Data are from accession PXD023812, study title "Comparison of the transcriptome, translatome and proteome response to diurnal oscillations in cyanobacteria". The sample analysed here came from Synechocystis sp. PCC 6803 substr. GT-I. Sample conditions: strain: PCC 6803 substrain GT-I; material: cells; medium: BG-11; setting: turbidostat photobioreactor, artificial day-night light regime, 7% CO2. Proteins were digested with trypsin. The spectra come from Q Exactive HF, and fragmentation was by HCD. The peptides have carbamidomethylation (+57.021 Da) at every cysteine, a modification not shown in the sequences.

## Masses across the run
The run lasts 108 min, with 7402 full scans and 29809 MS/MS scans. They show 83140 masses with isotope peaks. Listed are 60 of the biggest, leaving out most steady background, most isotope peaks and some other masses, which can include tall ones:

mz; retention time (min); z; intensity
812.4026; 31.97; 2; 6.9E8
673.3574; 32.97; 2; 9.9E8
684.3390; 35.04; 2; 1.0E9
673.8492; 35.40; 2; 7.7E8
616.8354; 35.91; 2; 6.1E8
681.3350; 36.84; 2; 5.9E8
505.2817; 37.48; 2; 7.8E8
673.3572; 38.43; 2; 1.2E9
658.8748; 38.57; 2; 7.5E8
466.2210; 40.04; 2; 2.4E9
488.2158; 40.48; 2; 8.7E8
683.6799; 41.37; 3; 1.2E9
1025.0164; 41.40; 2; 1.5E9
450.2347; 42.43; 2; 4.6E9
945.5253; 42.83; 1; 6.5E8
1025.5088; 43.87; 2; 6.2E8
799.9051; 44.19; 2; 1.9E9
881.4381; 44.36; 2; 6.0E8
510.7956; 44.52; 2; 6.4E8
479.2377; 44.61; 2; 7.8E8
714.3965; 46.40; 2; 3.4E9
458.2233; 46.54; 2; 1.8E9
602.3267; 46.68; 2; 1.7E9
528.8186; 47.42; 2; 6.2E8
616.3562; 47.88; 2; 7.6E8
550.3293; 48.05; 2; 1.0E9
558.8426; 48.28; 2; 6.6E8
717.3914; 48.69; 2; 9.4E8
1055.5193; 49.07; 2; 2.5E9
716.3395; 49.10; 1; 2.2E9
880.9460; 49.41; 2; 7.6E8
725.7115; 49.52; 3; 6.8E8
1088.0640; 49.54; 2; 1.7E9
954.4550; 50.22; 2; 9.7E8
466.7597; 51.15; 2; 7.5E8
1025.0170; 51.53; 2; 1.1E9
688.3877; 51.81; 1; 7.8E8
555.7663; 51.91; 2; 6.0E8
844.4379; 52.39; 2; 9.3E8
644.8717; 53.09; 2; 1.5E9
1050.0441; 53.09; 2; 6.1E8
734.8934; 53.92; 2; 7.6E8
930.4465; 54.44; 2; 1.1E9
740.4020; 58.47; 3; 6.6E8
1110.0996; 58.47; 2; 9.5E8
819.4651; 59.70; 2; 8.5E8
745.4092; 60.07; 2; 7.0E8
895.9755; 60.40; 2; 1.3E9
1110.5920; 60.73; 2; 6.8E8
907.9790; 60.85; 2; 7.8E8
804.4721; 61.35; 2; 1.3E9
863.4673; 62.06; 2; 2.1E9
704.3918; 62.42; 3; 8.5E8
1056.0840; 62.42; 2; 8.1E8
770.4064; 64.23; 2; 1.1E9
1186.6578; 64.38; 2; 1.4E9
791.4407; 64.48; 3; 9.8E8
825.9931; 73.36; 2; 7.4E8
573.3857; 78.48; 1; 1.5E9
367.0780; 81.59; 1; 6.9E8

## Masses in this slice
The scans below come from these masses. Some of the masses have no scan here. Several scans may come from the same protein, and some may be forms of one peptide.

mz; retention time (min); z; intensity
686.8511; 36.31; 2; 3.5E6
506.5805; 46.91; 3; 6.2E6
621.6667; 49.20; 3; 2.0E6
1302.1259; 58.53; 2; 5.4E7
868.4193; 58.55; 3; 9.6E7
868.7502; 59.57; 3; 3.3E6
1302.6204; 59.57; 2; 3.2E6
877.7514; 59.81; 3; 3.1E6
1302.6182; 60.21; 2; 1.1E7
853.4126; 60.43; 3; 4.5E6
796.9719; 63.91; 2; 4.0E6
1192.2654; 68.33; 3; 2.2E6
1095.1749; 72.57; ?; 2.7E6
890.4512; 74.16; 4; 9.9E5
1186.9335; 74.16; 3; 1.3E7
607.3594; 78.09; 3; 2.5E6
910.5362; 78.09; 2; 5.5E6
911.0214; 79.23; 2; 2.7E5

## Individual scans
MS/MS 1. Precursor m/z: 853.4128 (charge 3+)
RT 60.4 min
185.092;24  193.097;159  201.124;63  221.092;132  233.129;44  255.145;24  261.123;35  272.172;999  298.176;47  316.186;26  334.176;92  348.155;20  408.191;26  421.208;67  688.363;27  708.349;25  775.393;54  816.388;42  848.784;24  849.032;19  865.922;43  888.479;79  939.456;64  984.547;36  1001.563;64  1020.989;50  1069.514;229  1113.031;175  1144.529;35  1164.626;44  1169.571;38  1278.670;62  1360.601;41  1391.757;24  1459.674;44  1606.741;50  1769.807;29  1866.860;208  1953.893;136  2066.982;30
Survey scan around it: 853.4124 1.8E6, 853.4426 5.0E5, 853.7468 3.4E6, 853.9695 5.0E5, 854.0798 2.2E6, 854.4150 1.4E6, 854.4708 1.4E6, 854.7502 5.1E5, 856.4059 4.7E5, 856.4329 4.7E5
Best match: GYISPYFVTDAERMEAVLEDPR
How sure: good
Peak annotations: 272.172 (y2 +PR), 708.349 (y12++), 816.388 (y14++ +TD), 865.922 (y15++ +V), 939.456 (y16++ +F), 1020.989 (y17++ +Y), 1069.514 (y18++ +P), 1113.031 (y19++ +S), 1169.571 (y20++ +I), 221.092 (b2 +GY), 334.176 (b3 +I), 421.208 (b4 +S), 255.145 (y2-NH3), 193.097 (a2), 185.092 (internal SP), 201.124 (internal IS), 233.129 (internal PY-CO), 261.123 (internal PY), 298.176 (internal ISP), 348.155 (internal SPY), 408.191 (internal PYF)

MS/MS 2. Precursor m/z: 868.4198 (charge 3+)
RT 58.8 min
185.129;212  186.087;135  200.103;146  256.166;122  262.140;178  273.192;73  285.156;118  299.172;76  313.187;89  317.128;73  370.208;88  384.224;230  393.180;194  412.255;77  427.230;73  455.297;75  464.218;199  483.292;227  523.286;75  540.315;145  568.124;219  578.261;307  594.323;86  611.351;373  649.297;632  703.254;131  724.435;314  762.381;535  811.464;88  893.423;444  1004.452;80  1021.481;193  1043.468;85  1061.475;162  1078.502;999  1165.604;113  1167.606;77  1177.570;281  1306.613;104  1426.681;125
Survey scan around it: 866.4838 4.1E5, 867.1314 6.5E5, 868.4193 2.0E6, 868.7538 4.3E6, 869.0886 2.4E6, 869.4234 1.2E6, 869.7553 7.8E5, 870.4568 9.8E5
Best match: AIAQVGAISAGNDEEVGQMIANAMDK
How sure: firm
Peak annotations: 262.140 (y2 +DK), 393.180 (y3 +M), 464.218 (y4 +A), 578.261 (y5 +N), 649.297 (y6 +A), 762.381 (y7 +I), 893.423 (y8 +M), 1021.481 (y9 +Q), 1078.502 (y10 +G), 1177.570 (y11 +V), 1306.613 (y12 +E), 185.129 (b2 +AI), 256.166 (b3 +A), 384.224 (b4 +Q), 483.292 (b5 +V), 540.315 (b6 +G), 611.351 (b7 +A), 724.435 (b8 +I), 811.464 (b9 +S), 1426.681 (b15), 1004.452 (y9-NH3), 1061.475 (y10-NH3), 523.286 (b6-NH3), 594.323 (b7-NH3), 455.297 (a5), 186.087 (internal GQ), 200.103 (internal AQ), 285.156 (internal QVG), 299.172 (internal AQV), 313.187 (internal IAQ), 317.128 (internal GQM), 370.208 (internal IANA), 412.255 (internal IAQV)

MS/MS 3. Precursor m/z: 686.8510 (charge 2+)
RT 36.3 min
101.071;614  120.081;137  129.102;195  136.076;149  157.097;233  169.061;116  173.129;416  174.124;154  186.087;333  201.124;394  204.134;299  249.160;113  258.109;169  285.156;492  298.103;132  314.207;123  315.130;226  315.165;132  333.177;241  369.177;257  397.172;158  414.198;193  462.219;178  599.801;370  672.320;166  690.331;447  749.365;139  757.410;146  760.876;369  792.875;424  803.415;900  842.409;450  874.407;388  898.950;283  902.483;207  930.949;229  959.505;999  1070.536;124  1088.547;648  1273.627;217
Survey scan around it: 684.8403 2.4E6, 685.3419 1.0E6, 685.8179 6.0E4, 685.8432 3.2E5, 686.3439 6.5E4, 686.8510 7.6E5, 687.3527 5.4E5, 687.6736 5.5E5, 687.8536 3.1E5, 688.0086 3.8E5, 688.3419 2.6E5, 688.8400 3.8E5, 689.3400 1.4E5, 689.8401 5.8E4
Best match: VGQEGVIS[+27.9949]LEEGK
How sure: good
Peak annotations: 204.134 (y2 +GK), 333.177 (y3 +E), 462.219 (y4 +E), 690.331 (y6 +S[+27.9949]L), 803.415 (y7 +I), 902.483 (y8 +V), 959.505 (y9 +G), 1088.547 (y10 +E), 1273.627 (y12 +GQ), 157.097 (b2 +VG), 285.156 (b3 +Q), 414.198 (b4 +E), 315.165 (y3-H2O), 672.320 (y6-H2O), 1070.536 (y10-H2O), 599.801 (y11-H2O++), 397.172 (b4-NH3), 129.102 (a2), 186.087 (internal GQ), 258.109 (internal QE), 315.130 (internal GQE), 101.071 (Imm-Q)

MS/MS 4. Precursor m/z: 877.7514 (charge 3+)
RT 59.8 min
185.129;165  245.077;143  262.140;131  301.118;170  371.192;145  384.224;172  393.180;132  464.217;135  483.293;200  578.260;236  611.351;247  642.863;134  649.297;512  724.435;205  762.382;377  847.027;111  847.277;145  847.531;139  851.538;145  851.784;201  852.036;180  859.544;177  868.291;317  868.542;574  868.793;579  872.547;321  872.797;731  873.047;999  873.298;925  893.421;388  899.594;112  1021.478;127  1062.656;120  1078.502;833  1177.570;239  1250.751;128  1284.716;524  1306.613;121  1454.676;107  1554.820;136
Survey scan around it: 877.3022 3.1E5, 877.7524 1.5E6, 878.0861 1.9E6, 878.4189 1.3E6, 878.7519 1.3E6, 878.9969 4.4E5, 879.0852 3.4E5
Compared with scan 2, this peptide measures about 27.99 Da heavier. The peaks in common include scan 2's y5, y6, y7, y8, y9, y10, y11 and y12. Shifted by that mass: that scan's b15 to 1454.676.
Best match: AIAQVGAIS[+27.9949]AGNDEEVGQMIANAMDK
How sure: fair
Peak annotations: 262.140 (y2 +DK), 393.180 (y3 +M), 464.217 (y4 +A), 578.260 (y5 +N), 649.297 (y6 +A), 762.382 (y7 +I), 893.421 (y8 +M), 1021.478 (y9 +Q), 1078.502 (y10 +G), 1177.570 (y11 +V), 1306.613 (y12 +E), 185.129 (b2 +AI), 384.224 (b4 +AQ), 483.293 (b5 +V), 611.351 (b7 +GA), 724.435 (b8 +I), 1454.676 (b15), 371.192 (internal AIS[+27.9949]A)

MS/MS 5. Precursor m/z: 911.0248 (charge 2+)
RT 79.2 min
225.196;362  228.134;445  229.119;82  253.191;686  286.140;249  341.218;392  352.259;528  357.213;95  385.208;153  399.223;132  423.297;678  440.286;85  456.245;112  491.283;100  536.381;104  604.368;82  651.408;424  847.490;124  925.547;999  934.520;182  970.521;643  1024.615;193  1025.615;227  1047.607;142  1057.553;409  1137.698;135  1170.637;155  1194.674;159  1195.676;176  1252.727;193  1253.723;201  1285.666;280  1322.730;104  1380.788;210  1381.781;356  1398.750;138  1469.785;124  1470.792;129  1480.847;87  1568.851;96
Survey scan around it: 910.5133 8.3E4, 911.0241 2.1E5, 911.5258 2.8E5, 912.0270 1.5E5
Best match: INLVQ[+0.9840]DLVPILEQVAR
How sure: good
Peak annotations: 925.547 (y8), 1024.615 (y9 +V), 1137.698 (y10 +L), 1252.727 (y11 +D), 1381.781 (y12 +Q[+0.9840]), 1480.847 (y13 +V), 228.134 (b2 +IN), 341.218 (b3 +L), 440.286 (b4 +V), 423.297 (internal LVPI), 456.245 (internal NLVQ[+0.9840]), 1025.615 (y9 M+1), 1253.723 (y11 M+1)

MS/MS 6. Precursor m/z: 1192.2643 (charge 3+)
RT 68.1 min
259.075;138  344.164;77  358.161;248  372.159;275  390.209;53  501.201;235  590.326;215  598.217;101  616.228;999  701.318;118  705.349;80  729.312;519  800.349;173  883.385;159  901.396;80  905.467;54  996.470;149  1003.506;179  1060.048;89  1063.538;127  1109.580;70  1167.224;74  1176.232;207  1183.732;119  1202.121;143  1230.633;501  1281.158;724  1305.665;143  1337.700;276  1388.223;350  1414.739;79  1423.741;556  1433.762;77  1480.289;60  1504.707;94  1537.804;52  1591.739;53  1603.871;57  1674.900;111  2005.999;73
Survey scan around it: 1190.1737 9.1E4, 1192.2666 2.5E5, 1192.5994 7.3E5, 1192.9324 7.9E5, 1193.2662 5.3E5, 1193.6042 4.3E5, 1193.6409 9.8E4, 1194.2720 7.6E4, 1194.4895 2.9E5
Best match: [-17.0265]-QM[+15.9949]LEDIATLTGGQVISEDAGLKLESATVDSLGSAR
How sure: firm
Peak annotations: 390.209 (y4), 590.326 (y6 +SL), 705.349 (y7 +D), 905.467 (y9 +TV), 1063.538 (y11 +SA), 1305.665 (y13 +LE), 1433.762 (y14 +K), 1603.871 (y16 +GL), 1674.900 (y17 +A), 2005.999 (y20 +SED), 1003.506 (y20++), 1060.048 (y21++ +I), 1109.580 (y22++ +V), 1202.121 (y24++ +GQ), 1230.633 (y25++ +G), 1281.158 (y26++ +T), 1337.700 (y27++ +L), 1388.223 (y28++ +T), 1423.741 (y29++ +A), 1480.289 (y30++ +I), 1537.804 (y31++ +D), 259.075 (b2 +[-17.0265]-QM[+15.9949]), 372.159 (b3 +L), 501.201 (b4 +E), 616.228 (b5 +D), 729.312 (b6 +I), 800.349 (b7 +A), 901.396 (b8 +T), 1414.739 (y29-H2O++), 598.217 (b5-H2O), 883.385 (b8-H2O), 996.470 (b9-H2O), 344.164 (a3), 701.318 (a6), 358.161 (internal LED)

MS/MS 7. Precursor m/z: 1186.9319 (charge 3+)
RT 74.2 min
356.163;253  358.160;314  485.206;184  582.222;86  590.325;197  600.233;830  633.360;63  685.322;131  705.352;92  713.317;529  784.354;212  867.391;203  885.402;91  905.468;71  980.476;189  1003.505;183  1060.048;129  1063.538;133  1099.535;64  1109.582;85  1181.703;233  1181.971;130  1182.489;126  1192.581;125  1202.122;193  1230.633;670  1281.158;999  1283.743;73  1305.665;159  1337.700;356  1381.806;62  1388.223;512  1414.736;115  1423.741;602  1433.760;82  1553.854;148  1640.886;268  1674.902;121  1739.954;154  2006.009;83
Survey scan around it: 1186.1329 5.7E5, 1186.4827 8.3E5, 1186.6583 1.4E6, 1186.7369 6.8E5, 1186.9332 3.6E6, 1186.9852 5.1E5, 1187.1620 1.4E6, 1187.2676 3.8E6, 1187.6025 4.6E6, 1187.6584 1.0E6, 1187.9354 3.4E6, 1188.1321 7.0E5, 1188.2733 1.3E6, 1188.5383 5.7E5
Against scan 6, this peptide measures about 16.00 Da lighter. Recurring here: scan 6's y21++, y22++, y24++, y25++, y26++, y27++, y28++ and y29++. Shifted by that mass: that scan's b3 to 356.163, b4 to 485.206, b5 to 600.233, b6 to 713.317, b7 to 784.354.
Best match: [-17.0265]-QMLEDIATLTGGQVISEDAGLKLESATVDSLGSAR
How sure: firm
Peak annotations: 590.325 (y6), 705.352 (y7 +D), 905.468 (y9 +TV), 1063.538 (y11 +SA), 1192.581 (y12 +E), 1305.665 (y13 +L), 1433.760 (y14 +K), 1674.902 (y17 +AGL), 2006.009 (y20 +SED), 1003.505 (y20++), 1060.048 (y21++ +I), 1109.582 (y22++ +V), 1202.122 (y24++ +GQ), 1230.633 (y25++ +G), 1281.158 (y26++ +T), 1337.700 (y27++ +L), 1388.223 (y28++ +T), 1423.741 (y29++ +A), 356.163 (b3 +[-17.0265]-QML), 485.206 (b4 +E), 600.233 (b5 +D), 713.317 (b6 +I), 784.354 (b7 +A), 885.402 (b8 +T), 1099.535 (b10 +LT), 1414.736 (y29-H2O++), 582.222 (b5-H2O), 867.391 (b8-H2O), 980.476 (b9-H2O), 685.322 (a6), 358.160 (internal LED)
Probable second peptide in the scan: LVTYGVVSGDVTPIEEIGLVGVR, charge 2, m/z 1186.66; its peaks: 633.360 (b6), 1381.806 (y13), 1553.854 (y15), 1640.886 (y16), 1739.954 (y17)

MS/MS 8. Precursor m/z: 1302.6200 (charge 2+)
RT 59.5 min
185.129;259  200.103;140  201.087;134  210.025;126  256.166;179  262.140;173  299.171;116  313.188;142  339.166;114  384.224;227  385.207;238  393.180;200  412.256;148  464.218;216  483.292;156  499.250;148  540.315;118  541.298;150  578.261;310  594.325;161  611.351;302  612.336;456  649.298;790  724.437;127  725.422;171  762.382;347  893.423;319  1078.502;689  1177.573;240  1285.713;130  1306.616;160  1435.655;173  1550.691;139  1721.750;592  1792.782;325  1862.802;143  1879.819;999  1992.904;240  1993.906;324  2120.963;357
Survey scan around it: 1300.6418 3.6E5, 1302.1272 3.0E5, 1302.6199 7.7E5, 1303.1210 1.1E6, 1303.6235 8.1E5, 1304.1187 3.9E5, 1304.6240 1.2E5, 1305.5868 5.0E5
Best match: AIAQVGAISAGNDEEVGQMIANAMDK as its M+1 isotope
How sure: good
Peak annotations: 262.140 (y2 +DK), 393.180 (y3 +M), 464.218 (y4 +A), 578.261 (y5 +N), 649.298 (y6 +A), 762.382 (y7 +I), 893.423 (y8 +M), 1078.502 (y10 +GQ), 1177.573 (y11 +V), 1306.616 (y12 +E), 1435.655 (y13 +E), 1550.691 (y14 +D), 1721.750 (y16 +GN), 1792.782 (y17 +A), 1879.819 (y18 +S), 1992.904 (y19 +I), 2120.963 (y21 +GA), 185.129 (b2 +AI), 256.166 (b3 +A), 384.224 (b4 +Q), 483.292 (b5 +V), 540.315 (b6 +G), 611.351 (b7 +A), 724.437 (b8 +I), 1862.802 (y18-NH3), 594.325 (b7-NH3), 200.103 (internal AQ), 299.171 (internal AQV), 313.188 (internal IAQ), 412.256 (internal IAQV), 1993.906 (y19 M+1)

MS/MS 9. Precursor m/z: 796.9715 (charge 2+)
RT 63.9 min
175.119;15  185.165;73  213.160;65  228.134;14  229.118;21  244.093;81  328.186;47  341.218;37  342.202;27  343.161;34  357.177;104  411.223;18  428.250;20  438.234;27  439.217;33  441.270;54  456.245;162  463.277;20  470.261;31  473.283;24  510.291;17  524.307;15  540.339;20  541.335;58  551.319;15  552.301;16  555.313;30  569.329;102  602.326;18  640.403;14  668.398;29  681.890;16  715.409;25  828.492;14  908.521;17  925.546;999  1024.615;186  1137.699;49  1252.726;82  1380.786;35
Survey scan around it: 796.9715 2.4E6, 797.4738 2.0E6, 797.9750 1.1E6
Relative to scan 5, this peptide measures about 228.11 Da lighter. Shared peaks include scan 5's y8, y9, y10 and y11.
Best match: LVQDLVPILEQVAR
How sure: firm
Peak annotations: 175.119 (y1 +R), 473.283 (y4 +QVA), 602.326 (y5 +E), 715.409 (y6 +L), 828.492 (y7 +I), 925.546 (y8 +P), 463.277 (y8++), 1024.615 (y9 +V), 1137.699 (y10 +L), 1252.726 (y11 +D), 1380.786 (y12 +Q), 213.160 (b2 +LV), 341.218 (b3 +Q), 456.245 (b4 +D), 569.329 (b5 +L), 668.398 (b6 +V), 908.521 (y8-NH3), 681.890 (y12-H2O++), 438.234 (b4-H2O), 439.217 (b4-NH3), 551.319 (b5-H2O), 552.301 (b5-NH3), 185.165 (a2), 428.250 (a4), 541.335 (a5), 640.403 (a6), 228.134 (internal VQ), 229.118 (internal DL), 244.093 (internal QD), 328.186 (internal DLV), 343.161 (internal VQD), 357.177 (internal QDL), 470.261 (internal LEQV)

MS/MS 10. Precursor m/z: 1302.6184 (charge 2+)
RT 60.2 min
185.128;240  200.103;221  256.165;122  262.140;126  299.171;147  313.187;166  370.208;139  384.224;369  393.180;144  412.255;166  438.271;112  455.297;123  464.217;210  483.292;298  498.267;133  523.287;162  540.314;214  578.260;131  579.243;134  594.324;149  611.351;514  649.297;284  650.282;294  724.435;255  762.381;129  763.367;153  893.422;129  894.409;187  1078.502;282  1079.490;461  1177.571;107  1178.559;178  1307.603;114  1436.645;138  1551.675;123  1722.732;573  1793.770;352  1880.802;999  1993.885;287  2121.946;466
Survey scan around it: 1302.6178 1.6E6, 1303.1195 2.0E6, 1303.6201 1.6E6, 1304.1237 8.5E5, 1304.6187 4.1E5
Against scan 2, this peptide measures about 0.98 Da heavier. Shared peaks include that scan's b4, b5, b6, b7, b8, y2, y3 and y4. Moved by the same mass: that scan's y5 to 579.243, y6 to 650.282, y7 to 763.367, y8 to 894.409, y10 to 1079.490.
Best match: AIAQVGAISAGNDEEVGQMIAN[+0.9840]AMDK
How sure: fair
Competing matches: AIAQVGAISAGNDEEVGQ[+0.9840]MIANAMDK (speculative)
Same sequence; the site is what is uncertain.
Peak annotations (best match): 262.140 (y2 +DK), 393.180 (y3 +M), 464.217 (y4 +A), 579.243 (y5 +N[+0.9840]), 650.282 (y6 +A), 763.367 (y7 +I), 894.409 (y8 +M), 1079.490 (y10 +GQ), 1178.559 (y11 +V), 1307.603 (y12 +E), 1436.645 (y13 +E), 1551.675 (y14 +D), 1722.732 (y16 +GN), 1793.770 (y17 +A), 1880.802 (y18 +S), 1993.885 (y19 +I), 2121.946 (y21 +GA), 185.128 (b2 +AI), 256.165 (b3 +A), 384.224 (b4 +Q), 483.292 (b5 +V), 540.314 (b6 +G), 611.351 (b7 +A), 724.435 (b8 +I), 523.287 (b6-NH3), 594.324 (b7-NH3), 455.297 (a5), 200.103 (internal AQ), 299.171 (internal AQV), 313.187 (internal IAQ), 412.255 (internal IAQV)

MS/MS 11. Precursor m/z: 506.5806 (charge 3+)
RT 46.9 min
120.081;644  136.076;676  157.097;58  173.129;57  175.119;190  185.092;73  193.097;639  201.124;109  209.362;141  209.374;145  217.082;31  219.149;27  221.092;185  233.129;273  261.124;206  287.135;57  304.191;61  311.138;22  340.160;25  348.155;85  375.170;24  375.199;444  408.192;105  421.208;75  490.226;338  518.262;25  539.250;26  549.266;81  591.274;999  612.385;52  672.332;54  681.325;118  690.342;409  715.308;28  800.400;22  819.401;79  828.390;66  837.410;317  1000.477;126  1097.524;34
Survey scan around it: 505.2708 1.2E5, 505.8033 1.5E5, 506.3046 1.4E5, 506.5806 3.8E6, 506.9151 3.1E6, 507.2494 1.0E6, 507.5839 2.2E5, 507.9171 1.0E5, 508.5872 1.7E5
Relative to scan 1, the neutral mass is about 1040.50 Da lighter. Shared peaks include scan 1's b2 and b4. Shifted by that mass, divided by the ion's charge: scan 1's y18++ to 549.266 (y9++ here).
Best match: GYISPYFVTDAER
How sure: firm
Peak annotations: 175.119 (y1 +R), 375.199 (y3 +AE), 490.226 (y4 +D), 591.274 (y5 +T), 690.342 (y6 +V), 837.410 (y7 +F), 1000.477 (y8 +Y), 1097.524 (y9 +P), 549.266 (y9++), 221.092 (b2 +GY), 421.208 (b4 +IS), 518.262 (b5 +P), 681.325 (b6 +Y), 828.390 (b7 +F), 287.135 (y2-NH3), 672.332 (y6-H2O), 819.401 (y7-H2O), 193.097 (a2), 800.400 (a7), 157.097 (internal SP-CO), 173.129 (internal IS-CO), 185.092 (internal SP), 201.124 (internal IS), 217.082 (internal TD), 233.129 (internal PY-CO), 261.124 (internal PY), 311.138 (internal YF), 348.155 (internal SPY), 408.192 (internal PYF), 120.081 (Imm-F), 136.076 (Imm-Y)

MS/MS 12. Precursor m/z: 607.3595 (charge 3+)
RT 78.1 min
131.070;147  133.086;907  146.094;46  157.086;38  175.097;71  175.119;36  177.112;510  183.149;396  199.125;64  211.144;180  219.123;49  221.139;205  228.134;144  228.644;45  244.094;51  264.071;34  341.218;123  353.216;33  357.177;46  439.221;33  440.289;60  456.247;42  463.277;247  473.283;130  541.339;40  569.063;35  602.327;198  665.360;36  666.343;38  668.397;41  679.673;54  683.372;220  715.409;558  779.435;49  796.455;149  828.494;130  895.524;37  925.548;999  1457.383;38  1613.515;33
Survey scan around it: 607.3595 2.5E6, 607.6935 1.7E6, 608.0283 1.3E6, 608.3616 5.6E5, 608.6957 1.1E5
Compared with scan 5, the neutral mass is about 0.98 Da lighter. Shared peaks include scan 5's b2, b3, b4 and y8.
Best match: INLVQDLVPILEQVAR
How sure: firm
Peak annotations: 175.119 (y1 +R), 473.283 (y4 +QVA), 602.327 (y5 +E), 715.409 (y6 +L), 828.494 (y7 +I), 925.548 (y8 +P), 463.277 (y8++), 228.134 (b2 +IN), 341.218 (b3 +L), 440.289 (b4 +V), 683.372 (b6 +QD), 796.455 (b7 +L), 895.524 (b8 +V), 665.360 (b6-H2O), 666.343 (b6-NH3), 779.435 (b7-NH3), 183.149 (internal PI-CO), 211.144 (internal PI), 244.094 (internal QD), 357.177 (internal QDL), 456.247 (internal LVQD)

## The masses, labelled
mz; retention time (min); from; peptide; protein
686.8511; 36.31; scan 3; VGQEGVIS[+27.9949]LEEGK; groEL1
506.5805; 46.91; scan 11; GYISPYFVTDAER; groEL1
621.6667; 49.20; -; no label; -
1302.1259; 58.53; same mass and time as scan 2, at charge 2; AIAQVGAISAGNDEEVGQMIANAMDK; groEL1
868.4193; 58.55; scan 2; AIAQVGAISAGNDEEVGQMIANAMDK; groEL1
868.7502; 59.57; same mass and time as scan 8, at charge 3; AIAQVGAISAGNDEEVGQMIANAMDK as its M+1 isotope; groEL1
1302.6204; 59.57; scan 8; AIAQVGAISAGNDEEVGQMIANAMDK as its M+1 isotope; groEL1
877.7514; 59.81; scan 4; AIAQVGAIS[+27.9949]AGNDEEVGQMIANAMDK (uncertain); groEL1, if the peptide is right
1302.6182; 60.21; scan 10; AIAQVGAISAGNDEEVGQMIAN[+0.9840]AMDK (site uncertain); groEL1
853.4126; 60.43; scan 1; GYISPYFVTDAERMEAVLEDPR; groEL1
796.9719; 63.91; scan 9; LVQDLVPILEQVAR; groEL1
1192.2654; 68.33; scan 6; [-17.0265]-QM[+15.9949]LEDIATLTGGQVISEDAGLKLESATVDSLGSAR; groEL1
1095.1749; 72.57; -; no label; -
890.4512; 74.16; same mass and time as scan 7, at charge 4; [-17.0265]-QMLEDIATLTGGQVISEDAGLKLESATVDSLGSAR; groEL1
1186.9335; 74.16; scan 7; [-17.0265]-QMLEDIATLTGGQVISEDAGLKLESATVDSLGSAR; groEL1
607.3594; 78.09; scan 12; INLVQDLVPILEQVAR; groEL1
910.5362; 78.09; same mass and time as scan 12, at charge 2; INLVQDLVPILEQVAR; groEL1
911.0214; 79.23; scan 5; INLVQ[+0.9840]DLVPILEQVAR; groEL1

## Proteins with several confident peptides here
- Scans 1, 2, 3, 5, 6, 7, 8, 9, 10, 11 and 12: 7 peptides of Chaperonin GroEL 1 (groEL1, Q05972). These scans cover residues 142-180, 197-218, 226-241 and 286-320 of its 541 residues. Scan 4 may belong here too.